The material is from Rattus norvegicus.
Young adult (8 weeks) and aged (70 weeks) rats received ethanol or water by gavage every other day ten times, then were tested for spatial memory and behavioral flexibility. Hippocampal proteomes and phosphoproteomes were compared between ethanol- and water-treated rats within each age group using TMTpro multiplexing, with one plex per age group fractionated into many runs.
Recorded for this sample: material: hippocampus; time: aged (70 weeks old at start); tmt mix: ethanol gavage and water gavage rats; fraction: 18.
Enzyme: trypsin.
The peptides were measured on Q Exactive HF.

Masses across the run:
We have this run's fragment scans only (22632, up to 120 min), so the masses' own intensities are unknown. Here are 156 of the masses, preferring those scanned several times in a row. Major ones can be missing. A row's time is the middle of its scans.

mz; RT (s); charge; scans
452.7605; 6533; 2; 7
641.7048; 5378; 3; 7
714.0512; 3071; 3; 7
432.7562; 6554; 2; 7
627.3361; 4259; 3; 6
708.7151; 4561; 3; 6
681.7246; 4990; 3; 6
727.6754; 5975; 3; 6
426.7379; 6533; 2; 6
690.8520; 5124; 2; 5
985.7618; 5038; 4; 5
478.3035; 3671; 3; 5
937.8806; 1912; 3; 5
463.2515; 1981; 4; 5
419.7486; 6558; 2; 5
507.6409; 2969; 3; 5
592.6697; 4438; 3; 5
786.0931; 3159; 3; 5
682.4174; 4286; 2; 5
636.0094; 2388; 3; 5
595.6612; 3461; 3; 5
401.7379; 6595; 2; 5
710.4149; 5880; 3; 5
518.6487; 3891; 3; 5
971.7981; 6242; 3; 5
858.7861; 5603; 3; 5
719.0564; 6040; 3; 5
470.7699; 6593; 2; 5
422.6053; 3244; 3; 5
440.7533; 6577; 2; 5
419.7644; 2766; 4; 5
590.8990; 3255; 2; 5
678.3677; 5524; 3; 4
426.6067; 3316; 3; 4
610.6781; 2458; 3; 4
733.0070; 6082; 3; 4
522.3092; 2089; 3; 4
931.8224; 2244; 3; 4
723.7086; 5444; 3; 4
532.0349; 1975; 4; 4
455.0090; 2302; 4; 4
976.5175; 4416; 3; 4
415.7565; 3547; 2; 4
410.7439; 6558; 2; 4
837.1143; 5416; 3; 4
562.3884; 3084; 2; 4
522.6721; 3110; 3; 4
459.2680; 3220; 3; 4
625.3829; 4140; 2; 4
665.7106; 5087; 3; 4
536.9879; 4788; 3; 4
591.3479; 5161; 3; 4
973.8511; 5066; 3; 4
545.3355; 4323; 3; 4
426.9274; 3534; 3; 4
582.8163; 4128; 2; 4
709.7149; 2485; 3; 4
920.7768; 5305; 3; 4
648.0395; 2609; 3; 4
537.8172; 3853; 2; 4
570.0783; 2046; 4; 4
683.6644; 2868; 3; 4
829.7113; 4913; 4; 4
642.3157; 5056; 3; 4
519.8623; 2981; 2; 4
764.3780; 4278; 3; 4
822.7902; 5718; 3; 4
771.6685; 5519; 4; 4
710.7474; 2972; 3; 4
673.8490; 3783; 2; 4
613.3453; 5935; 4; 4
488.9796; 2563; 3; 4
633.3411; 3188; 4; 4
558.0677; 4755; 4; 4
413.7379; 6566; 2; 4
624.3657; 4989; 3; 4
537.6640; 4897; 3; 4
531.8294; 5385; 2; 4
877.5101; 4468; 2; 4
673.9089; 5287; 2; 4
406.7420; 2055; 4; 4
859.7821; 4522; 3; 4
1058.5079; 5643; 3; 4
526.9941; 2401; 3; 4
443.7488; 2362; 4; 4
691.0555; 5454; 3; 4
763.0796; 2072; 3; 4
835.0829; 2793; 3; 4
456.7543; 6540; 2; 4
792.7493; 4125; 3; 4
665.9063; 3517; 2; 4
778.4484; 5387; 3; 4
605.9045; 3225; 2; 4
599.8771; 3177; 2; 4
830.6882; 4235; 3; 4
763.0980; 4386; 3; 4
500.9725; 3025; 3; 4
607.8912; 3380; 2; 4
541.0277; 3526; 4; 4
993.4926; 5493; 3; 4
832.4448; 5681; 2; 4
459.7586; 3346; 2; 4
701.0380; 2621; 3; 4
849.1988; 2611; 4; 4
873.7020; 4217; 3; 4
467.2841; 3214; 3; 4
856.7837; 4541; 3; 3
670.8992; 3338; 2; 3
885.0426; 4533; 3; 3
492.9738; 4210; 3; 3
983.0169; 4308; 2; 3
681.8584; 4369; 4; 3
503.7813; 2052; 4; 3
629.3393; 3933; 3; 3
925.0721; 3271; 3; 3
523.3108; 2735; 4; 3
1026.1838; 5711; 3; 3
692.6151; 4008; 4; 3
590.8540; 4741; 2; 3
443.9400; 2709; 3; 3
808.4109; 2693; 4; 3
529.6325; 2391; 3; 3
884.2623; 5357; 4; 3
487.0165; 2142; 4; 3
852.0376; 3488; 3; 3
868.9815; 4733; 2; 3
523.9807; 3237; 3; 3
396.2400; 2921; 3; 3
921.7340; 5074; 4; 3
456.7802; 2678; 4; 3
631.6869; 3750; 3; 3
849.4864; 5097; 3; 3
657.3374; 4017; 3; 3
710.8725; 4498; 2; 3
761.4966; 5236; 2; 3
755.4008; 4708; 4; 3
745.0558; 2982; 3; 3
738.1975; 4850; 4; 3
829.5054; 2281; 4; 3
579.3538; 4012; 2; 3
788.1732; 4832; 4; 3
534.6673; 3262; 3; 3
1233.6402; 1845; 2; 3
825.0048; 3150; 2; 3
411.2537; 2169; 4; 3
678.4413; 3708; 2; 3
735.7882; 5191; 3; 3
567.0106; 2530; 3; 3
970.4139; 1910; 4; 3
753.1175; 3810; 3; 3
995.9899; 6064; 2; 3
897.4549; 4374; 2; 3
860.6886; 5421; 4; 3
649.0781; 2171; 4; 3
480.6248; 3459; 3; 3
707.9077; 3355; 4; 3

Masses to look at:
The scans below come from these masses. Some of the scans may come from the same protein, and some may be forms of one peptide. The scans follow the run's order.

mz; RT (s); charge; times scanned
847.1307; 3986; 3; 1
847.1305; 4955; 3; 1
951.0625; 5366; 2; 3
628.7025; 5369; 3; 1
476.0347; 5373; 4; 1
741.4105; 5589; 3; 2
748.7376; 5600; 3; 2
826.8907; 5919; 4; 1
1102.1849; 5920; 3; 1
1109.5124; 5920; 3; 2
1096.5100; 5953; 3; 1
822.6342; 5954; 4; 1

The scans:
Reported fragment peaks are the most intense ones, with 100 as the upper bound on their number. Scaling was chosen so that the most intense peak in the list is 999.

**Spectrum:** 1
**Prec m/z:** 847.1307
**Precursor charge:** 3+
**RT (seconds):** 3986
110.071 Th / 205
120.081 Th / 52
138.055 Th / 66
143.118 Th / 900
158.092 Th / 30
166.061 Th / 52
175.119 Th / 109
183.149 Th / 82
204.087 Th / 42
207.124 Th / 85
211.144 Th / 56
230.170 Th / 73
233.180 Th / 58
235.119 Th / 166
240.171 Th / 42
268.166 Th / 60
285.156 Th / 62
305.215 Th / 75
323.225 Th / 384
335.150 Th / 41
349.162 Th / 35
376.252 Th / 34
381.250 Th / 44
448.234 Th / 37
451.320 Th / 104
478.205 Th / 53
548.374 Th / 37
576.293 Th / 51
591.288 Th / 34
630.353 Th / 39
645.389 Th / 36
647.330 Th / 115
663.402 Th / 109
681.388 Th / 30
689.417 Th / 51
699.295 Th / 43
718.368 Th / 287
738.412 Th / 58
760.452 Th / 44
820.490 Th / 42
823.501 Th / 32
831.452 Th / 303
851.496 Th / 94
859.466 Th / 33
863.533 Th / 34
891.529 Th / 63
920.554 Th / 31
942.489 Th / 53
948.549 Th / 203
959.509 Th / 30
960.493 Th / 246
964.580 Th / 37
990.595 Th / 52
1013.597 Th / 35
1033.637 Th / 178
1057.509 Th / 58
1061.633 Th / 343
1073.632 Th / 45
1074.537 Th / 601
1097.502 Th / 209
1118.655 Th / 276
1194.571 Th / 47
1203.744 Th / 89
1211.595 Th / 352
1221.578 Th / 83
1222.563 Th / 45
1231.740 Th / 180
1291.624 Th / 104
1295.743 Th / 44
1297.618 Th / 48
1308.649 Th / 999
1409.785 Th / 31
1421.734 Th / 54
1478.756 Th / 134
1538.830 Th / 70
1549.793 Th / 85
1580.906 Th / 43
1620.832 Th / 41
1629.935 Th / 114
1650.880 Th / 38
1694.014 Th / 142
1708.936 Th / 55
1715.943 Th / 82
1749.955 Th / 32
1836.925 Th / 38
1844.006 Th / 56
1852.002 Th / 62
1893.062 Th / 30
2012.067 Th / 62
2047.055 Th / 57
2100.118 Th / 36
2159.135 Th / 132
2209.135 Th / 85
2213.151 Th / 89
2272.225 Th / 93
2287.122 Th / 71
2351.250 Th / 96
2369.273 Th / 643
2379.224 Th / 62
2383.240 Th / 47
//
Interpretation: unassigned

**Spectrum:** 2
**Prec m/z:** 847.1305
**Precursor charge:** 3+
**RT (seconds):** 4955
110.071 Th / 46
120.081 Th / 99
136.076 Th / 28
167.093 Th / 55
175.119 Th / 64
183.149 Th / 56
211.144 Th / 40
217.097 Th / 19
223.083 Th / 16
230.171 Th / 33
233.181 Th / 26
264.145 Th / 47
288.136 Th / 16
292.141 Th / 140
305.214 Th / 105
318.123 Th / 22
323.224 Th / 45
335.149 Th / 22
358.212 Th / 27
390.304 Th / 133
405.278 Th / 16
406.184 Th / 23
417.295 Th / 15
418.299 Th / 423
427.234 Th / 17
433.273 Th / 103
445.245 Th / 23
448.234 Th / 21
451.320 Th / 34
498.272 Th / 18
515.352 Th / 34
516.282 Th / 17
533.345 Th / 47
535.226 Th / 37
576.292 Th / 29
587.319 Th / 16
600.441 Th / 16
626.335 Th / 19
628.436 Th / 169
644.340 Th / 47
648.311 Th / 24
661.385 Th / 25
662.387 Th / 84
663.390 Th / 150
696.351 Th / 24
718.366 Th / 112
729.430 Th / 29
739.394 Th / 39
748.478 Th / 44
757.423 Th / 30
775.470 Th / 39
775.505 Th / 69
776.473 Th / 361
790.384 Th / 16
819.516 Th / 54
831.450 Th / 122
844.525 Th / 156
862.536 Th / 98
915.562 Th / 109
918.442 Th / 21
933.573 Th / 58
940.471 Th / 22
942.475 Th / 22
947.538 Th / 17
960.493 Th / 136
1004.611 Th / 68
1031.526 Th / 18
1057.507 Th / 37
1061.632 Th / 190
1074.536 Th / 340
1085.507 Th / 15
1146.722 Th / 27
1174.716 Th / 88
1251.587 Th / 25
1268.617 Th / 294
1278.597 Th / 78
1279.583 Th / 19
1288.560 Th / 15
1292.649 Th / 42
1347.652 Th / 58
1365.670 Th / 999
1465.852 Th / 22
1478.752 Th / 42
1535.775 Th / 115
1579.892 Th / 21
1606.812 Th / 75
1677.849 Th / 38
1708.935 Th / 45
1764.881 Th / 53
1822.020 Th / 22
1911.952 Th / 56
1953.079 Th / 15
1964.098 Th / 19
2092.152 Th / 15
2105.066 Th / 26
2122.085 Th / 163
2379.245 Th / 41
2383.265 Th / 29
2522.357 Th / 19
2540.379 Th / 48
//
Interpretation: (+304.21)-IPIFSAAGLPH(+57.02)NEIAAQIC(+57.02)R
P(correct): 0.90
Fragment annotation:
175.119: y1+
335.149: y2+
448.234: y3+
576.292: y4+
718.366: y6+
831.450: y7+
960.493: y8+
1074.536: y9+
1268.617: y10+
1365.670: y11+
1478.752: y12+
1535.775: y13+
1606.812: y14+
1677.849: y15+
1764.881: y16+
1911.952: y17+
2122.085: y19+
418.299: b1+
515.352: b2+
628.436: b3+
775.505: b4+
862.536: b5+
933.573: b6+
1004.611: b7+
1061.632: b8+
1174.716: b9+
1465.852: b11+
1579.892: b12+
1708.935: b13+
1822.020: b14+
1964.098: b16+
2092.152: b17+
318.123: y2-NH3+
942.475: y8-H2O+
1057.507: y9-NH3+
1251.587: y10-NH3+
1347.652: y11-H2O+
2105.066: y19-NH3+
844.525: b5-H2O+
915.562: b6-H2O+
390.304: a1+
600.441: a3+
1146.722: a9+
183.149: int PI-CO
211.144: int PI
264.145: int PH(+57.02)-CO
292.141: int PH(+57.02)
358.212: int PIF
406.184: int PH(+57.02)N
445.245: int PIFS
516.282: int PIFSA
535.226: int PH(+57.02)NE
587.319: int PIFSAA
648.311: int PH(+57.02)NEI
110.071: immonium H
120.081: immonium F
305.214: cleaved tag

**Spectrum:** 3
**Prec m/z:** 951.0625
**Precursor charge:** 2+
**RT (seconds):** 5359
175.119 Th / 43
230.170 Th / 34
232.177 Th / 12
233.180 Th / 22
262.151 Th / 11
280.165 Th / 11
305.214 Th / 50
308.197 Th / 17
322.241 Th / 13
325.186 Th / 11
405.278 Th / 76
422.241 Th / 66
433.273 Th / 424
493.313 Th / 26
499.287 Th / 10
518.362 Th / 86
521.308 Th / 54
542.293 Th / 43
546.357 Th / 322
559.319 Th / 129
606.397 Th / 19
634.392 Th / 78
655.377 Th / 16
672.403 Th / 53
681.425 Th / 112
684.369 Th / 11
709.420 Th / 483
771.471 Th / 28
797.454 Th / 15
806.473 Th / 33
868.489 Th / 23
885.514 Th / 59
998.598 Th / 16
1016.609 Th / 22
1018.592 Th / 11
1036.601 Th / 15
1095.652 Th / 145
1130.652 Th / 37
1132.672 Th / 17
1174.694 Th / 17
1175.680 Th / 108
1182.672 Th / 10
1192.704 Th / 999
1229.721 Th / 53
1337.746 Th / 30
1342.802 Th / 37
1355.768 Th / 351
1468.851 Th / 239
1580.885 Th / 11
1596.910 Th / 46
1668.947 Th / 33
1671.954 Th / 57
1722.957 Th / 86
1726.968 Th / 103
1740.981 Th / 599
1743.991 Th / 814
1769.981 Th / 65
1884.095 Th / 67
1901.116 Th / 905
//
Interpretation: (+304.21)-QIYPPINVLPSLSR
P(correct): 0.99
Fragment annotation:
175.119: y1+
262.151: y2+
559.319: y5+
672.403: y6+
771.471: y7+
885.514: y8+
998.598: y9+
1095.652: y10+
1192.704: y11+
1355.768: y12+
1468.851: y13+
433.273: b1+
546.357: b2+
709.420: b3+
806.473: b4+
1016.609: b6+
1130.652: b7+
1229.721: b8+
1342.802: b9+
542.293: y5-NH3+
655.377: y6-NH3+
868.489: y8-NH3+
1174.694: y11-H2O+
1175.680: y11-NH3+
1337.746: y12-H2O+
405.278: a1+
518.362: a2+
681.425: a3+
1901.116: precursor+
308.197: int PPI
325.186: int PIN
422.241: int PPIN
521.308: int PPINV
634.392: int PPINVL
305.214: cleaved tag

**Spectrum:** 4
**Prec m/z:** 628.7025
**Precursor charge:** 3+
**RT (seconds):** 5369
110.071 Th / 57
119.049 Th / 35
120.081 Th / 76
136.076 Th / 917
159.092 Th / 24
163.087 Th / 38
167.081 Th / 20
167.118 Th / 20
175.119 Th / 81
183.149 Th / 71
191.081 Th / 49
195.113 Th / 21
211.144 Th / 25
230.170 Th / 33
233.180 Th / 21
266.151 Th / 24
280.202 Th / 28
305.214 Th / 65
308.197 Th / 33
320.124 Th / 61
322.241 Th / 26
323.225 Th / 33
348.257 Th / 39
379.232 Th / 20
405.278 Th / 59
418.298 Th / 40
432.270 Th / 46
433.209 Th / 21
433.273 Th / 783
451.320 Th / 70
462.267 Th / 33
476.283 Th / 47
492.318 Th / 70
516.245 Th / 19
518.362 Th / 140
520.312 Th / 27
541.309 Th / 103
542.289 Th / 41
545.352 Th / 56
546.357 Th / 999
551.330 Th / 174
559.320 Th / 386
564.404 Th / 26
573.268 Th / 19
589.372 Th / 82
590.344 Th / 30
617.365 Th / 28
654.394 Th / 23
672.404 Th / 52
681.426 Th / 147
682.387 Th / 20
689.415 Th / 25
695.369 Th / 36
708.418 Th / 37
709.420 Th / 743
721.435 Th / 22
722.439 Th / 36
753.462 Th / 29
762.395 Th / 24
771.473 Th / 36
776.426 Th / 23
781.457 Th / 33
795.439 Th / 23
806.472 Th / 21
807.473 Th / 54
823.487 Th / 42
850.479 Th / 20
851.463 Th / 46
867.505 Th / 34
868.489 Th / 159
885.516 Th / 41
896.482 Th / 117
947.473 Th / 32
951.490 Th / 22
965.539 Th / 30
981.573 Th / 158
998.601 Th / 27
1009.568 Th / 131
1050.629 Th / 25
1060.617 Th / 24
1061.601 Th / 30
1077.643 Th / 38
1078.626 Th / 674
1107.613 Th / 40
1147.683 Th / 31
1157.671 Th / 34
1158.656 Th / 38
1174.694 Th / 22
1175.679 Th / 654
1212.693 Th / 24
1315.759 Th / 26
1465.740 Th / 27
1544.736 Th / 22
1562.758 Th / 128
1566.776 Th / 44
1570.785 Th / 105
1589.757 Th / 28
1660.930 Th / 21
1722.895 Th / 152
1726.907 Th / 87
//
Against scan 3, this peptide measures about 17.02 Da lighter. The peaks in common include that scan's b1+, b2+, b3+, b4+, y1+, y5+, y6+ and y7+. Shifted by that mass: that scan's b8+ to 1212.693, y8+ to 868.489, y9+ to 981.573, y10+ to 1078.626, y11+ to 1175.679.
Interpretation: (+304.21)-QIYPPIN(-17.03)VLPSLSR
P(correct): 0.75
Alternatives: none of these (confidence 0.25)
Fragment annotation:
175.119: y1+
462.267: y4+
559.320: y5+
672.404: y6+
771.473: y7+
868.489: y8+
981.573: y9+
1078.626: y10+
1175.679: y11+
433.273: b1+
546.357: b2+
709.420: b3+
806.472: b4+
1212.693: b8+
541.309: y5-H2O+
542.289: y5-NH3+
654.394: y6-H2O+
753.462: y7-H2O+
850.479: y8-H2O+
851.463: y8-NH3+
1060.617: y10-H2O+
1061.601: y10-NH3+
1157.671: y11-H2O+
1158.656: y11-NH3+
885.516: b5-H2O+
998.601: b6-H2O+
405.278: a1+
518.362: a2+
681.426: a3+
167.118: int PP-CO
183.149: int PI-CO
195.113: int PP
211.144: int PI
308.197: int PPI
520.312: int PIN(-17.03)VL
617.365: int PPIN(-17.03)VL
136.076: immonium Y
305.214: cleaved tag

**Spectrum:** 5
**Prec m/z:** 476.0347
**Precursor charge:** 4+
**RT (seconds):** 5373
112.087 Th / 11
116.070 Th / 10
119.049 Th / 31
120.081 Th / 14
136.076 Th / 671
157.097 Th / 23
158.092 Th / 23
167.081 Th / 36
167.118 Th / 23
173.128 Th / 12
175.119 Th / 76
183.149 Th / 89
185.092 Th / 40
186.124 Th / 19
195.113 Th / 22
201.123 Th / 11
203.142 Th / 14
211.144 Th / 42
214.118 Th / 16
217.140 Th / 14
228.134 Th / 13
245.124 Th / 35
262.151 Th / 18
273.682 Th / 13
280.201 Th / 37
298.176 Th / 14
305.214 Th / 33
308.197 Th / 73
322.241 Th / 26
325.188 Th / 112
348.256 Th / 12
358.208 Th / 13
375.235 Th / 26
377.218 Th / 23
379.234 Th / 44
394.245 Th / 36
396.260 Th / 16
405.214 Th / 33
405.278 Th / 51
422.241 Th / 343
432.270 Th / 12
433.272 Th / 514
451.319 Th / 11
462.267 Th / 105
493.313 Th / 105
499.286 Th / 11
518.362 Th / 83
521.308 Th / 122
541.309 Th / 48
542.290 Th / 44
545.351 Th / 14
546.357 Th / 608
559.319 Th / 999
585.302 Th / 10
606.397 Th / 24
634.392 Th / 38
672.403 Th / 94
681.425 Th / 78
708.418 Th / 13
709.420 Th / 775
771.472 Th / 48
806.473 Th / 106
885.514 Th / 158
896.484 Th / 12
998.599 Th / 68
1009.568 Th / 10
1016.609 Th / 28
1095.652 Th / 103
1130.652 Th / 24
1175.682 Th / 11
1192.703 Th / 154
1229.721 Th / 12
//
The same neutral mass as scan 3, at another charge and at about the same time. Recurring here: scan 3's y2+, y5+, y6+, y7+, y8+, y9+, y10+ and y11+.
Interpretation: (+304.21)-QIYPPINVLPSLSR
P(correct): 0.99
Fragment annotation:
175.119: y1+
262.151: y2+
375.235: y3+
462.267: y4+
559.319: y5+
672.403: y6+
771.472: y7+
885.514: y8+
998.599: y9+
1095.652: y10+
1192.703: y11+
433.272: b1+
546.357: b2+
709.420: b3+
806.473: b4+
1016.609: b6+
1130.652: b7+
1229.721: b8+
158.092: y1-NH3+
245.124: y2-NH3+
358.208: y3-NH3+
541.309: y5-H2O+
542.290: y5-NH3+
1175.682: y11-NH3+
405.278: a1+
518.362: a2+
681.425: a3+
157.097: int PS-CO
167.081: int PS-H2O
167.118: int PP-CO
173.128: int SL-CO
183.149: int PI-CO
185.092: int PS
186.124: int NV-CO
195.113: int PP
201.123: int SL
211.144: int PI
214.118: int NV
228.134: int IN
298.176: int LPS
308.197: int PPI
325.188: int PIN
422.241: int PPIN
521.308: int PPINV
634.392: int PPINVL
112.087: immonium R-NH3
136.076: immonium Y
305.214: cleaved tag

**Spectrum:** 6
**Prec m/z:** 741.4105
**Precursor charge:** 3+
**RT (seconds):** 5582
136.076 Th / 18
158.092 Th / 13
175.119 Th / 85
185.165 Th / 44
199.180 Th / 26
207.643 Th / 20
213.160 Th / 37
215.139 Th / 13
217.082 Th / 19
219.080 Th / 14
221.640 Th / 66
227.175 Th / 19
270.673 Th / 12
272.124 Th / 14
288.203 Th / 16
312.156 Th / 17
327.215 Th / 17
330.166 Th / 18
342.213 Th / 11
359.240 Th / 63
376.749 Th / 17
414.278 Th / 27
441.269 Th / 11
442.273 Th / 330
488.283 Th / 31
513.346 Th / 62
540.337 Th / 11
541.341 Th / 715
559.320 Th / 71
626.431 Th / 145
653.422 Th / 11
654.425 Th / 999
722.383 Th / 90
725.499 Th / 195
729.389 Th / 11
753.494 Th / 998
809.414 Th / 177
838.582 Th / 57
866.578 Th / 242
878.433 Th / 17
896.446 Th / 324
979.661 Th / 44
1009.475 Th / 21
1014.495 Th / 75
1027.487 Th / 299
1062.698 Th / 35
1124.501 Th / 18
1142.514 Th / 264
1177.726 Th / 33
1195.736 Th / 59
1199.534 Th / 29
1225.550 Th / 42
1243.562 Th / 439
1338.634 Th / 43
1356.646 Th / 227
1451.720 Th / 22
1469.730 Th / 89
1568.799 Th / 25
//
Interpretation: (+304.21)-HVLVILTDMSSYAEALR
P(correct): 0.99
Fragment annotation:
175.119: y1+
288.203: y2+
359.240: y3+
488.283: y4+
559.320: y5+
722.383: y6+
809.414: y7+
896.446: y8+
1027.487: y9+
1142.514: y10+
1243.562: y11+
1356.646: y12+
1469.730: y13+
1568.799: y14+
442.273: b1+
221.640: b1++
541.341: b2+
654.425: b3+
753.494: b4+
866.578: b5+
979.661: b6+
1195.736: b8+
158.092: y1-NH3+
342.213: y3-NH3+
878.433: y8-H2O+
1009.475: y9-H2O+
1124.501: y10-H2O+
1225.550: y11-H2O+
1338.634: y12-H2O+
1451.720: y13-H2O+
1062.698: b7-H2O+
1177.726: b8-H2O+
414.278: a1+
513.346: a2+
626.431: a3+
725.499: a4+
838.582: a5+
185.165: int VL-CO
199.180: int IL-CO
213.160: int VL
215.139: int LT
217.082: int TD
219.080: int MS
227.175: int IL
272.124: int AEA
312.156: int LTD-H2O
330.166: int LTD
136.076: immonium Y

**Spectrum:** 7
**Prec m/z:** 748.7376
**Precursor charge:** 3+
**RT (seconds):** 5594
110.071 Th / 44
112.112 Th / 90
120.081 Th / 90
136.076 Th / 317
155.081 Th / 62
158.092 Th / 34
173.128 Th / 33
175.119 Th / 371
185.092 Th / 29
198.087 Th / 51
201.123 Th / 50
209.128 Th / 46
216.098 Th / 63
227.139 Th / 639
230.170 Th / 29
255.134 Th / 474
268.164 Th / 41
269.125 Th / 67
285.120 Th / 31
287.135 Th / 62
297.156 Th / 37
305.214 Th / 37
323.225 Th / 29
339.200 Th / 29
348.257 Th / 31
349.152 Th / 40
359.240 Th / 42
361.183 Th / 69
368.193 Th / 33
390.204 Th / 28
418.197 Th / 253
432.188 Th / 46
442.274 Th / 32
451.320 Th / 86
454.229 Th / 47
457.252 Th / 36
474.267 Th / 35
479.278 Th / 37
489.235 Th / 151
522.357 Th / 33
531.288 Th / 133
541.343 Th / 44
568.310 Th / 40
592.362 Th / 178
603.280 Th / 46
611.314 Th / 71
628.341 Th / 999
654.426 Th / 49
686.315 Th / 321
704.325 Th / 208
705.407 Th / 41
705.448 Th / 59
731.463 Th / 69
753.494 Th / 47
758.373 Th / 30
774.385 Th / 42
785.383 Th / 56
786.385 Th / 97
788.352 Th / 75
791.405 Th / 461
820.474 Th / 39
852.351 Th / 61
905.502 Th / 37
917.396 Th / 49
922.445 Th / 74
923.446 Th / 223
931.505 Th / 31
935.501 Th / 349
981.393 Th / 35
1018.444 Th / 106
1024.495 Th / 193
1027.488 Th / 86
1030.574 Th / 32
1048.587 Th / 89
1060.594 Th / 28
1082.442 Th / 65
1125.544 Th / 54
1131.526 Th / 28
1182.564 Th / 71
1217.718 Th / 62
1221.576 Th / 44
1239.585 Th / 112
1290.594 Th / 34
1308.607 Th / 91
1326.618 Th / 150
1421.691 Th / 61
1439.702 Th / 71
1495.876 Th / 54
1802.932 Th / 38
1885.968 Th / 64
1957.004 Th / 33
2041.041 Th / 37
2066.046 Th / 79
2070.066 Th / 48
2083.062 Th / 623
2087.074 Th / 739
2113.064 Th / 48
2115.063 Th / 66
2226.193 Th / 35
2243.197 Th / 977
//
Interpretation: (+304.21)-HVLVILTDMSSYAEALR and a sodium ion in place of a proton (+21.982 Da), position not fixed by the fragments
P(correct): 0.30
Alternatives: none of these (confidence 0.70)
Fragment annotation:
175.119: y1+
359.240: y3+
1027.488: y9+
1802.932: y16+
442.274: b1+
541.343: b2+
654.426: b3+
753.494: b4+
1217.718: b8+
1885.968: b14+
1957.004: b15+
158.092: y1-NH3+
791.405: y7-H2O+
110.071: immonium H
136.076: immonium Y
305.214: cleaved tag

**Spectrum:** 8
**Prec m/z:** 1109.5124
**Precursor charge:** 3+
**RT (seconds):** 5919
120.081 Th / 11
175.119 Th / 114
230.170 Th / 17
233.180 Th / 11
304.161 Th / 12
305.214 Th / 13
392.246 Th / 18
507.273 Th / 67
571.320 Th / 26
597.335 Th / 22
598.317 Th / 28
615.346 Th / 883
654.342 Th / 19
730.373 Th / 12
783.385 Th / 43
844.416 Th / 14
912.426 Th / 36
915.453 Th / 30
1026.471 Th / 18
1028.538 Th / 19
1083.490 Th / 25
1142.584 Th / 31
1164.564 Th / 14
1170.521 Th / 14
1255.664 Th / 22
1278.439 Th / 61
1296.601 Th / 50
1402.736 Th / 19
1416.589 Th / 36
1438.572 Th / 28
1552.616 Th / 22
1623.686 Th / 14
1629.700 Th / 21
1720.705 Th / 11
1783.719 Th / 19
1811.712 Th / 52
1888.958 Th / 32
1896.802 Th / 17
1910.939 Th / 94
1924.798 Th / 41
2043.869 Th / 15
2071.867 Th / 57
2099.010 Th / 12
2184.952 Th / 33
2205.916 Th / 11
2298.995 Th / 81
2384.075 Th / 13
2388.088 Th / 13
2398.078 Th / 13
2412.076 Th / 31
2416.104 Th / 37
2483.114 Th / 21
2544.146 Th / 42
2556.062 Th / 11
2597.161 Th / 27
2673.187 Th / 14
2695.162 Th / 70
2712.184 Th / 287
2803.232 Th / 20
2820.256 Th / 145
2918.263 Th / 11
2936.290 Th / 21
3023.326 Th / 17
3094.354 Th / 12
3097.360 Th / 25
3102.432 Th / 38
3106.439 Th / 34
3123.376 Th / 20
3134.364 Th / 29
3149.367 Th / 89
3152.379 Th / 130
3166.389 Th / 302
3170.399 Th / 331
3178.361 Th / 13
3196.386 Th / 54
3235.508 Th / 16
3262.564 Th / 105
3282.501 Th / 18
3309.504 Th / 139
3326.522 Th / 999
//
Interpretation: (+304.21)-SDFEENGSMDNVC(+57.02)LFLNLANDPTIER plus a sodium ion in place of a proton (+21.982 Da), site not determined
P(correct): 0.90
Fragment annotation:
175.119: y1+
304.161: y2+
615.346: y5+
730.373: y6+
844.416: y7+
915.453: y8+
1028.538: y9+
1142.584: y10+
1255.664: y11+
1402.736: y12+
1888.958: y16+
2544.146: y22+
2673.187: y23+
2820.256: y24+
392.246: b1+
507.273: b2+
654.342: b3+
783.385: b4+
912.426: b5+
1026.471: b6+
1083.490: b7+
1170.521: b8+
1438.572: b10+
1552.616: b11+
1811.712: b13+
1924.798: b14+
2071.867: b15+
2184.952: b16+
2298.995: b17+
2412.076: b18+
2483.114: b19+
2597.161: b20+
2712.184: b21+
597.335: y5-H2O+
598.317: y5-NH3+
2398.078: y21-NH3+
2803.232: y24-NH3+
2918.263: y25-NH3+
2695.162: b21-NH3+
1783.719: a13+
1896.802: a14+
2043.869: a15+
2384.075: a18+
3326.522: precursor+
120.081: immonium F
305.214: cleaved tag

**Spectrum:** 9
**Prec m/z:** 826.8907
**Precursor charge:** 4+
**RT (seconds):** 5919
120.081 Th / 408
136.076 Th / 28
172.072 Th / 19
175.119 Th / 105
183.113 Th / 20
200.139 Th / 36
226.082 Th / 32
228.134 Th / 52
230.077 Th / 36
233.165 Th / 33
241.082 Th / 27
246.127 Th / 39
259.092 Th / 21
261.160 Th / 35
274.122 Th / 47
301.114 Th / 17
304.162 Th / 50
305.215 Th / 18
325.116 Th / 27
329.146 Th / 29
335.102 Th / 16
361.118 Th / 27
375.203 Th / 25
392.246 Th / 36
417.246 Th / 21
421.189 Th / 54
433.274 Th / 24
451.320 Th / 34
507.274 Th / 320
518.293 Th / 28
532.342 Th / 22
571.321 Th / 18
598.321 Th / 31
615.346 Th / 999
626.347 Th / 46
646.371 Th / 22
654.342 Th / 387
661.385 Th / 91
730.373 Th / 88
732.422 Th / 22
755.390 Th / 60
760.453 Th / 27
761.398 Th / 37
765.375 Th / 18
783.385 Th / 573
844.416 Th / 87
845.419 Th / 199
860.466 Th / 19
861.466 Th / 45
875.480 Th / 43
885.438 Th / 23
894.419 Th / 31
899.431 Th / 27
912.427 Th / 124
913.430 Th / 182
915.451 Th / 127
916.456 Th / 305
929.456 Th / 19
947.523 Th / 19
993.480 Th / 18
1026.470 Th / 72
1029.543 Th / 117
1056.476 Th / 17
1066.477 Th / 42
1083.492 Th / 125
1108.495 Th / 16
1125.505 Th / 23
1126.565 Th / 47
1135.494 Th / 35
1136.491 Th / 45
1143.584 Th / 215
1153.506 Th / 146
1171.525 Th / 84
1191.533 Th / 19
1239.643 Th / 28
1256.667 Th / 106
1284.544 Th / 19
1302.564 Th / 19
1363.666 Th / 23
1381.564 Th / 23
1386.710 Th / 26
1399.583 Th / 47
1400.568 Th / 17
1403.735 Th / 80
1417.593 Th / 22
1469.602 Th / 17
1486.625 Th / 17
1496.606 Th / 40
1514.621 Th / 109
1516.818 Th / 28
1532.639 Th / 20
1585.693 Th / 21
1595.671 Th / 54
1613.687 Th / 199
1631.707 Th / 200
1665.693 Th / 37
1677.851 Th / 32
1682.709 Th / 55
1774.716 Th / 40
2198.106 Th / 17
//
Relative to scan 8, this peptide measures about 21.98 Da lighter. Recurring here: scan 8's b6+, b7+, y1+, y2+, y5+, y6+, y7+ and y8+.
Interpretation: (+304.21)-SDFEENGSMDNVC(+57.02)LFLNLANDPTIER
P(correct): 0.99
Fragment annotation:
175.119: y1+
304.162: y2+
417.246: y3+
518.293: y4+
615.346: y5+
730.373: y6+
844.416: y7+
915.451: y8+
392.246: b1+
507.274: b2+
654.342: b3+
783.385: b4+
912.427: b5+
1026.470: b6+
1083.492: b7+
598.321: y5-NH3+
765.375: b4-H2O+
894.419: b5-H2O+
1153.506: b8-NH3+
1284.544: b9-NH3+
626.347: a3+
755.390: a4+
172.072: int NG
200.139: int LN-CO
228.134: int LN
230.077: int DN
233.165: int LF-CO
241.082: int EE-H2O
246.127: int C(+57.02)L-CO
259.092: int EE
261.160: int LF
274.122: int C(+57.02)L
301.114: int ENG
329.146: int DNV
361.118: int MDN
375.203: int FLN
421.189: int C(+57.02)LF
120.081: immonium F
305.215: cleaved tag

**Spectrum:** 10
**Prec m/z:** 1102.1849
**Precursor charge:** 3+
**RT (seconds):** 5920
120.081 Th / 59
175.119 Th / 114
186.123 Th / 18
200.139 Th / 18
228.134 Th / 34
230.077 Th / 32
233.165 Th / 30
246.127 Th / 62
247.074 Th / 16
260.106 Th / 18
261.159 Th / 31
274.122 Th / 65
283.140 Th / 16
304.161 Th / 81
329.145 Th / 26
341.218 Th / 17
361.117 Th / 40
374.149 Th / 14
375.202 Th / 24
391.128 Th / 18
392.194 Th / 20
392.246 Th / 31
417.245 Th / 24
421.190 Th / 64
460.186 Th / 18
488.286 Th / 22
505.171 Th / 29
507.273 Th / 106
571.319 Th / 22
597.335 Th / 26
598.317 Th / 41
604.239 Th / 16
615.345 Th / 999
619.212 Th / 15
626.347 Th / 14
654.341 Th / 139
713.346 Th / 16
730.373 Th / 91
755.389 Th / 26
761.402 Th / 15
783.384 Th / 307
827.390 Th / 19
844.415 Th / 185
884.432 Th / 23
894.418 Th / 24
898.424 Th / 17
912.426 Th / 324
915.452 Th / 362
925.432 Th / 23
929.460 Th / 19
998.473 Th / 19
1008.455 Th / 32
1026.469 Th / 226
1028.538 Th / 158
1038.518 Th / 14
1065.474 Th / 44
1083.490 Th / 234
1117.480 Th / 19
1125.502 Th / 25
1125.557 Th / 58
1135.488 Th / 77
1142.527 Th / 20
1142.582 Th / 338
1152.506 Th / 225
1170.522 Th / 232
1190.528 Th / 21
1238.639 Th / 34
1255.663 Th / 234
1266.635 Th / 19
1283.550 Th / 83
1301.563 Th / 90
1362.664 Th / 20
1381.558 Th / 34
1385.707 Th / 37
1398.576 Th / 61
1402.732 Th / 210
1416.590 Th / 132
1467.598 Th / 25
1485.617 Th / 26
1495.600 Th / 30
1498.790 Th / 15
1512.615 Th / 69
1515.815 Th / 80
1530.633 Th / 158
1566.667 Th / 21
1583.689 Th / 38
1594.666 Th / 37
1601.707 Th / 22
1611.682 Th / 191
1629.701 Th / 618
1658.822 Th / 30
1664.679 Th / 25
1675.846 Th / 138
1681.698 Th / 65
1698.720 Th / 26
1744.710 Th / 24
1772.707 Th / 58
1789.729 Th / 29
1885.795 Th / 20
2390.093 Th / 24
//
The same neutral mass as scan 9, in a different charge state and at about the same time. Recurring here: that scan's b7+, y1+, y2+, y3+, y5+, y6+, y7+ and y8+.
Interpretation: (+304.21)-SDFEENGSMDNVC(+57.02)LFLNLANDPTIER
P(correct): 0.99
Fragment annotation:
175.119: y1+
304.161: y2+
417.245: y3+
615.345: y5+
730.373: y6+
844.415: y7+
915.452: y8+
1028.538: y9+
1142.582: y10+
1255.663: y11+
1402.732: y12+
1515.815: y13+
1675.846: y14+
392.246: b1+
507.273: b2+
654.341: b3+
783.384: b4+
912.426: b5+
1026.469: b6+
1083.490: b7+
1170.522: b8+
1301.563: b9+
1416.590: b10+
1530.633: b11+
1629.701: b12+
1789.729: b13+
2390.093: b18+
597.335: y5-H2O+
598.317: y5-NH3+
713.346: y6-NH3+
827.390: y7-NH3+
898.424: y8-NH3+
1125.557: y10-NH3+
1238.639: y11-NH3+
1385.707: y12-NH3+
1498.790: y13-NH3+
1658.822: y14-NH3+
894.418: b5-H2O+
1008.455: b6-H2O+
1065.474: b7-H2O+
1152.506: b8-H2O+
1283.550: b9-H2O+
1398.576: b10-H2O+
1512.615: b11-H2O+
1611.682: b12-H2O+
1772.707: b13-NH3+
1885.795: b14-NH3+
626.347: a3+
755.389: a4+
884.432: a5+
998.473: a6+
1142.527: a8+
1601.707: a12+
200.139: int LN-CO
228.134: int LN
230.077: int DN
233.165: int LF-CO
246.127: int C(+57.02)L-CO
247.074: int MD
260.106: int VC(+57.02)
261.159: int LF
274.122: int C(+57.02)L
329.145: int DNV
341.218: int LNL
361.117: int MDN
374.149: int NVC(+57.02)
375.202: int FLN
391.128: int GSMD
421.190: int C(+57.02)LF
460.186: int MDNV
488.286: int LFLN
120.081: immonium F

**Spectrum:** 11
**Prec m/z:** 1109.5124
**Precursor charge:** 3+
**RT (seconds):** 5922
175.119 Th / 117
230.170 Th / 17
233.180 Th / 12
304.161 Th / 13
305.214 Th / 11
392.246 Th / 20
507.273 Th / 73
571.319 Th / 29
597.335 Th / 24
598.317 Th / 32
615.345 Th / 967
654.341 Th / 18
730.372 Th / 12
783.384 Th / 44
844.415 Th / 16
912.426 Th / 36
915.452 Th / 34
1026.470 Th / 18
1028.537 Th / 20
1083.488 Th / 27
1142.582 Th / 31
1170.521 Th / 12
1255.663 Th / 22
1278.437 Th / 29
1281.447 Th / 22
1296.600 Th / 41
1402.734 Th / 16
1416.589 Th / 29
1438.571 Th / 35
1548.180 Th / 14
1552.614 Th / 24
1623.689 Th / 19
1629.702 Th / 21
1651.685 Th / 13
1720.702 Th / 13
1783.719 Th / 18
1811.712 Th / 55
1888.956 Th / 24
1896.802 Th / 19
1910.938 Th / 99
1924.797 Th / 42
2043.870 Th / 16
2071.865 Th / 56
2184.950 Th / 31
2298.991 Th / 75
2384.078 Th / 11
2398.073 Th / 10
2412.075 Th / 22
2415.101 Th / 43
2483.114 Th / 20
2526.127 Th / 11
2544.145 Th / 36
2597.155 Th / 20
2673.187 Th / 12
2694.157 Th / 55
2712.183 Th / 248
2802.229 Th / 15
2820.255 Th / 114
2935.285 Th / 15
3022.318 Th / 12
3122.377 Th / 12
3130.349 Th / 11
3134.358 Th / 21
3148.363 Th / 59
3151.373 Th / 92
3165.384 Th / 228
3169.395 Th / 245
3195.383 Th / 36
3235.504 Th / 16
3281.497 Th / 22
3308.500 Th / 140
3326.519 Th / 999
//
The same precursor as scan 8 and at about the same time. The peaks in common include scan 8's y9+, y10+, y11+, y12+, y16+, y22+, y23+ and y24+.
Interpretation: (+304.21)-SDFEENGSMDNVC(+57.02)LFLNLANDPTIER with a sodium ion in place of a proton (+21.982 Da) (unlocalised)
P(correct): 0.90
Fragment annotation:
175.119: y1+
304.161: y2+
615.345: y5+
730.372: y6+
844.415: y7+
915.452: y8+
1028.537: y9+
1142.582: y10+
1255.663: y11+
1402.734: y12+
1888.956: y16+
2415.101: y21+
2544.145: y22+
2673.187: y23+
2820.255: y24+
2935.285: y25+
392.246: b1+
507.273: b2+
654.341: b3+
783.384: b4+
912.426: b5+
1026.470: b6+
1083.488: b7+
1170.521: b8+
1438.571: b10+
1552.614: b11+
1651.685: b12+
1811.712: b13+
1924.797: b14+
2071.865: b15+
2184.950: b16+
2298.991: b17+
2412.075: b18+
2483.114: b19+
2597.155: b20+
2712.183: b21+
597.335: y5-H2O+
598.317: y5-NH3+
2398.073: y21-NH3+
2526.127: y22-H2O+
2802.229: y24-H2O+
2694.157: b21-H2O+
1623.689: a12+
1783.719: a13+
1896.802: a14+
2043.870: a15+
2384.078: a18+
3326.519: precursor+
305.214: cleaved tag

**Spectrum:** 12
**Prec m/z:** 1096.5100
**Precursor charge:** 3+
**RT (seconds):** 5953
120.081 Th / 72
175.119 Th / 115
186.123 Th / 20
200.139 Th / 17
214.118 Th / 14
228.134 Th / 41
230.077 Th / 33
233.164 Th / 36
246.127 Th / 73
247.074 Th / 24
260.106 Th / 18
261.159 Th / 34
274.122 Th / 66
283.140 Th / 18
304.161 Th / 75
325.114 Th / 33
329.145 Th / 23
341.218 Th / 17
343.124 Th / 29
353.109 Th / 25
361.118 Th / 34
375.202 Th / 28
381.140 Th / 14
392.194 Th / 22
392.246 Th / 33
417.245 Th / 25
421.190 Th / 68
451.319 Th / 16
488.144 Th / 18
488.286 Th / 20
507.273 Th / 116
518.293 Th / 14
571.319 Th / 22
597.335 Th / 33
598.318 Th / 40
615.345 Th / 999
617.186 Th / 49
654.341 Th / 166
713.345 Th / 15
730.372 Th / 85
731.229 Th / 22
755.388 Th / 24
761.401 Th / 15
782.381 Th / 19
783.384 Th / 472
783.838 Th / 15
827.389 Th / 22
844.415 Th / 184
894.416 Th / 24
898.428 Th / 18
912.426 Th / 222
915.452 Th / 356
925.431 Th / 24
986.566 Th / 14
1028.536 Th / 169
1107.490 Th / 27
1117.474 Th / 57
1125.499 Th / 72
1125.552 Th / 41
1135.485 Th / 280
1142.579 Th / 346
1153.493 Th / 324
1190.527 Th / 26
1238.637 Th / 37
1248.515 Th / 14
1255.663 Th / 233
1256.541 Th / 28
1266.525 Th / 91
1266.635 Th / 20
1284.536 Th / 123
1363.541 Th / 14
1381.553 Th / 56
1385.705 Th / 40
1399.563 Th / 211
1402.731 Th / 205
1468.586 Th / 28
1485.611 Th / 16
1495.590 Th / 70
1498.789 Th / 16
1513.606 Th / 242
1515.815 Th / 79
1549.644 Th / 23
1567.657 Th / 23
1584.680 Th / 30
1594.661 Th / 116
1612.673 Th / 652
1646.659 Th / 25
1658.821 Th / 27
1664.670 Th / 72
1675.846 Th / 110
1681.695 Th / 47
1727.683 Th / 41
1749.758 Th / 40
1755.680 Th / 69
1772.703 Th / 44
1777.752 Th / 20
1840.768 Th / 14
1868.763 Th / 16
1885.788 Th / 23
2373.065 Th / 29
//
Compared with scan 10, the neutral mass is about 17.02 Da lighter. Shared peaks include scan 10's y7+, y8+, y9+, y10+, y11+, y12+, y13+ and y14+. Shifted by that mass: that scan's b8+ to 1153.493, b9+ to 1284.536, b10+ to 1399.563, b11+ to 1513.606, b12+ to 1612.673.
Interpretation: (+304.21)-SDFEEN(-17.03)GSMDNVC(+57.02)LFLNLANDPTIER
P(correct): 0.70
Alternatives: none of these (confidence 0.30)
Fragment annotation:
175.119: y1+
304.161: y2+
417.245: y3+
518.293: y4+
615.345: y5+
730.372: y6+
844.415: y7+
915.452: y8+
1028.536: y9+
1142.579: y10+
1255.663: y11+
1402.731: y12+
1515.815: y13+
1675.846: y14+
392.246: b1+
507.273: b2+
654.341: b3+
783.384: b4+
912.426: b5+
1153.493: b8+
1284.536: b9+
1399.563: b10+
1513.606: b11+
1612.673: b12+
1772.703: b13+
1885.788: b14+
2373.065: b18+
597.335: y5-H2O+
598.318: y5-NH3+
713.345: y6-NH3+
827.389: y7-NH3+
898.428: y8-NH3+
1125.552: y10-NH3+
1238.637: y11-NH3+
1385.705: y12-NH3+
1498.789: y13-NH3+
1658.821: y14-NH3+
894.416: b5-H2O+
1135.485: b8-H2O+
1266.525: b9-H2O+
1381.553: b10-H2O+
1495.590: b11-H2O+
1594.661: b12-H2O+
1755.680: b13-NH3+
1868.763: b14-NH3+
755.388: a4+
1125.499: a8+
1256.541: a9+
1485.611: a11+
1584.680: a12+
186.123: int NV-CO
200.139: int LN-CO
214.118: int NV
228.134: int LN
230.077: int DN
233.164: int LF-CO
246.127: int C(+57.02)L-CO
247.074: int MD
260.106: int VC(+57.02)
261.159: int LF
274.122: int C(+57.02)L
329.145: int DNV
341.218: int LNL
361.118: int MDN
375.202: int FLN
421.190: int C(+57.02)LF
488.286: int LFLN
120.081: immonium F

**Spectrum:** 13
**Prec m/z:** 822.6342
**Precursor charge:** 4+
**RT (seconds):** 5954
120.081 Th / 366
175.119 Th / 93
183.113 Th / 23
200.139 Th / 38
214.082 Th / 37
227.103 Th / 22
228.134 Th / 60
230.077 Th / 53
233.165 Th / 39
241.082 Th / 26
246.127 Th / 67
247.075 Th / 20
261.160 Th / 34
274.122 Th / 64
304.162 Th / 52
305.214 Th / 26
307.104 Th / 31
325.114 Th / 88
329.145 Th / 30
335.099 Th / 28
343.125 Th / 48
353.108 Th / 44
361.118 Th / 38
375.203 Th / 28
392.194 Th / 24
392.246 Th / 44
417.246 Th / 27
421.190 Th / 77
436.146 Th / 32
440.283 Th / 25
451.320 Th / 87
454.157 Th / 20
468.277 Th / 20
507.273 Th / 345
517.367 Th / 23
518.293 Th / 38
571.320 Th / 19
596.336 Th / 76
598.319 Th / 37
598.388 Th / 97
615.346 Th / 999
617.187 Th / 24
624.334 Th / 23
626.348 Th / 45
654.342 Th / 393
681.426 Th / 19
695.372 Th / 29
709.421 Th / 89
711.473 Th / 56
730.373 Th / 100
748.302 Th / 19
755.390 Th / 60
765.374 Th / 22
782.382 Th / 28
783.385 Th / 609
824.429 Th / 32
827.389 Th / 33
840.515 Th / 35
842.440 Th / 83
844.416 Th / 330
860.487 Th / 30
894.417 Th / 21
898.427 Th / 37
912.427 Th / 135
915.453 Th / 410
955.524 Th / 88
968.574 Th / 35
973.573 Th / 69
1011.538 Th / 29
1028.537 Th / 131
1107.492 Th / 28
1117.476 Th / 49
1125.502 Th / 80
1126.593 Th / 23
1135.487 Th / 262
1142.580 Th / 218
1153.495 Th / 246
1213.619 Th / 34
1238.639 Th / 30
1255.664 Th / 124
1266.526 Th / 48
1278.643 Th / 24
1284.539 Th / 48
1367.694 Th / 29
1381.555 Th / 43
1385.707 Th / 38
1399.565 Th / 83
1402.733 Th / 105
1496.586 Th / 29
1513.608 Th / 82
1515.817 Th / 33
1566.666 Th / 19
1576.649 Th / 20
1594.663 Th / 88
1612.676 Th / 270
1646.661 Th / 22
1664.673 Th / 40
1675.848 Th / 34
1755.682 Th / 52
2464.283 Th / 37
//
Against scan 10, the neutral mass is about 17.03 Da lighter. The peaks in common include scan 10's y7+, y8+, y9+, y10+, y11+, y12+, y13+ and y14+. Shifted by that mass: scan 10's b8+ to 1153.495, b9+ to 1284.539, b10+ to 1399.565, b11+ to 1513.608, b12+ to 1612.676.
Interpretation: (+304.21)-SDFEEN(-17.03)GSMDNVC(+57.02)LFLNLANDPTIER
P(correct): 0.70
Alternatives: none of these (confidence 0.30)
Fragment annotation:
175.119: y1+
304.162: y2+
417.246: y3+
518.293: y4+
615.346: y5+
730.373: y6+
844.416: y7+
915.453: y8+
1028.537: y9+
1142.580: y10+
1255.664: y11+
1402.733: y12+
1515.817: y13+
1675.848: y14+
392.246: b1+
507.273: b2+
654.342: b3+
783.385: b4+
912.427: b5+
1153.495: b8+
1284.539: b9+
1399.565: b10+
1513.608: b11+
1612.676: b12+
598.319: y5-NH3+
827.389: y7-NH3+
898.427: y8-NH3+
1238.639: y11-NH3+
1385.707: y12-NH3+
765.374: b4-H2O+
894.417: b5-H2O+
1135.487: b8-H2O+
1266.526: b9-H2O+
1381.555: b10-H2O+
1496.586: b11-NH3+
1594.663: b12-H2O+
1755.682: b13-NH3+
626.348: a3+
755.390: a4+
1125.502: a8+
200.139: int LN-CO
228.134: int LN
230.077: int DN
233.165: int LF-CO
246.127: int C(+57.02)L-CO
247.075: int MD
261.160: int LF
274.122: int C(+57.02)L
329.145: int DNV
361.118: int MDN
375.203: int FLN
421.190: int C(+57.02)LF
120.081: immonium F
305.214: cleaved tag

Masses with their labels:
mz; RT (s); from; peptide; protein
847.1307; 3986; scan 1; unassigned; -
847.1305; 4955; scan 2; (+304.21)-IPIFSAAGLPH(+57.02)NEIAAQIC(+57.02)R; Atp6v1b2
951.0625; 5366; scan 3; (+304.21)-QIYPPINVLPSLSR; Atp6v1b2
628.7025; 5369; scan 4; (+304.21)-QIYPPIN(-17.03)VLPSLSR (uncertain); Atp6v1b2, if the peptide is right
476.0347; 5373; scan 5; (+304.21)-QIYPPINVLPSLSR; Atp6v1b2
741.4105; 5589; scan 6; (+304.21)-HVLVILTDMSSYAEALR; Atp6v1b2
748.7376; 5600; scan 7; (+304.21)-HVLVILTDMSSYAEALR with a sodium ion in place of a proton (+21.982 Da); the site is not settled (only a guess); Atp6v1b2, if the peptide is right
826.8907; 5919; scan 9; (+304.21)-SDFEENGSMDNVC(+57.02)LFLNLANDPTIER; Atp6v1b2
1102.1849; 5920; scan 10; (+304.21)-SDFEENGSMDNVC(+57.02)LFLNLANDPTIER; Atp6v1b2
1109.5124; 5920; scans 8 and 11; (+304.21)-SDFEENGSMDNVC(+57.02)LFLNLANDPTIER + a sodium ion in place of a proton (+21.982 Da) (site open); Atp6v1b2
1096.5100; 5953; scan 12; (+304.21)-SDFEEN(-17.03)GSMDNVC(+57.02)LFLNLANDPTIER (uncertain); Atp6v1b2, if the peptide is right
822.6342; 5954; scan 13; (+304.21)-SDFEEN(-17.03)GSMDNVC(+57.02)LFLNLANDPTIER (uncertain); Atp6v1b2, if the peptide is right

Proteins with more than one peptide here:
- Scans 2, 3, 5, 6, 8, 9, 10 and 11: 4 peptides of V-type proton ATPase subunit B, brain isoform (Atp6v1b2, P62815). These scans cover residues 189-208, 246-271, 292-308 and 387-400 of its 511 residues. Scans 4, 7, 12 and 13 may belong here too.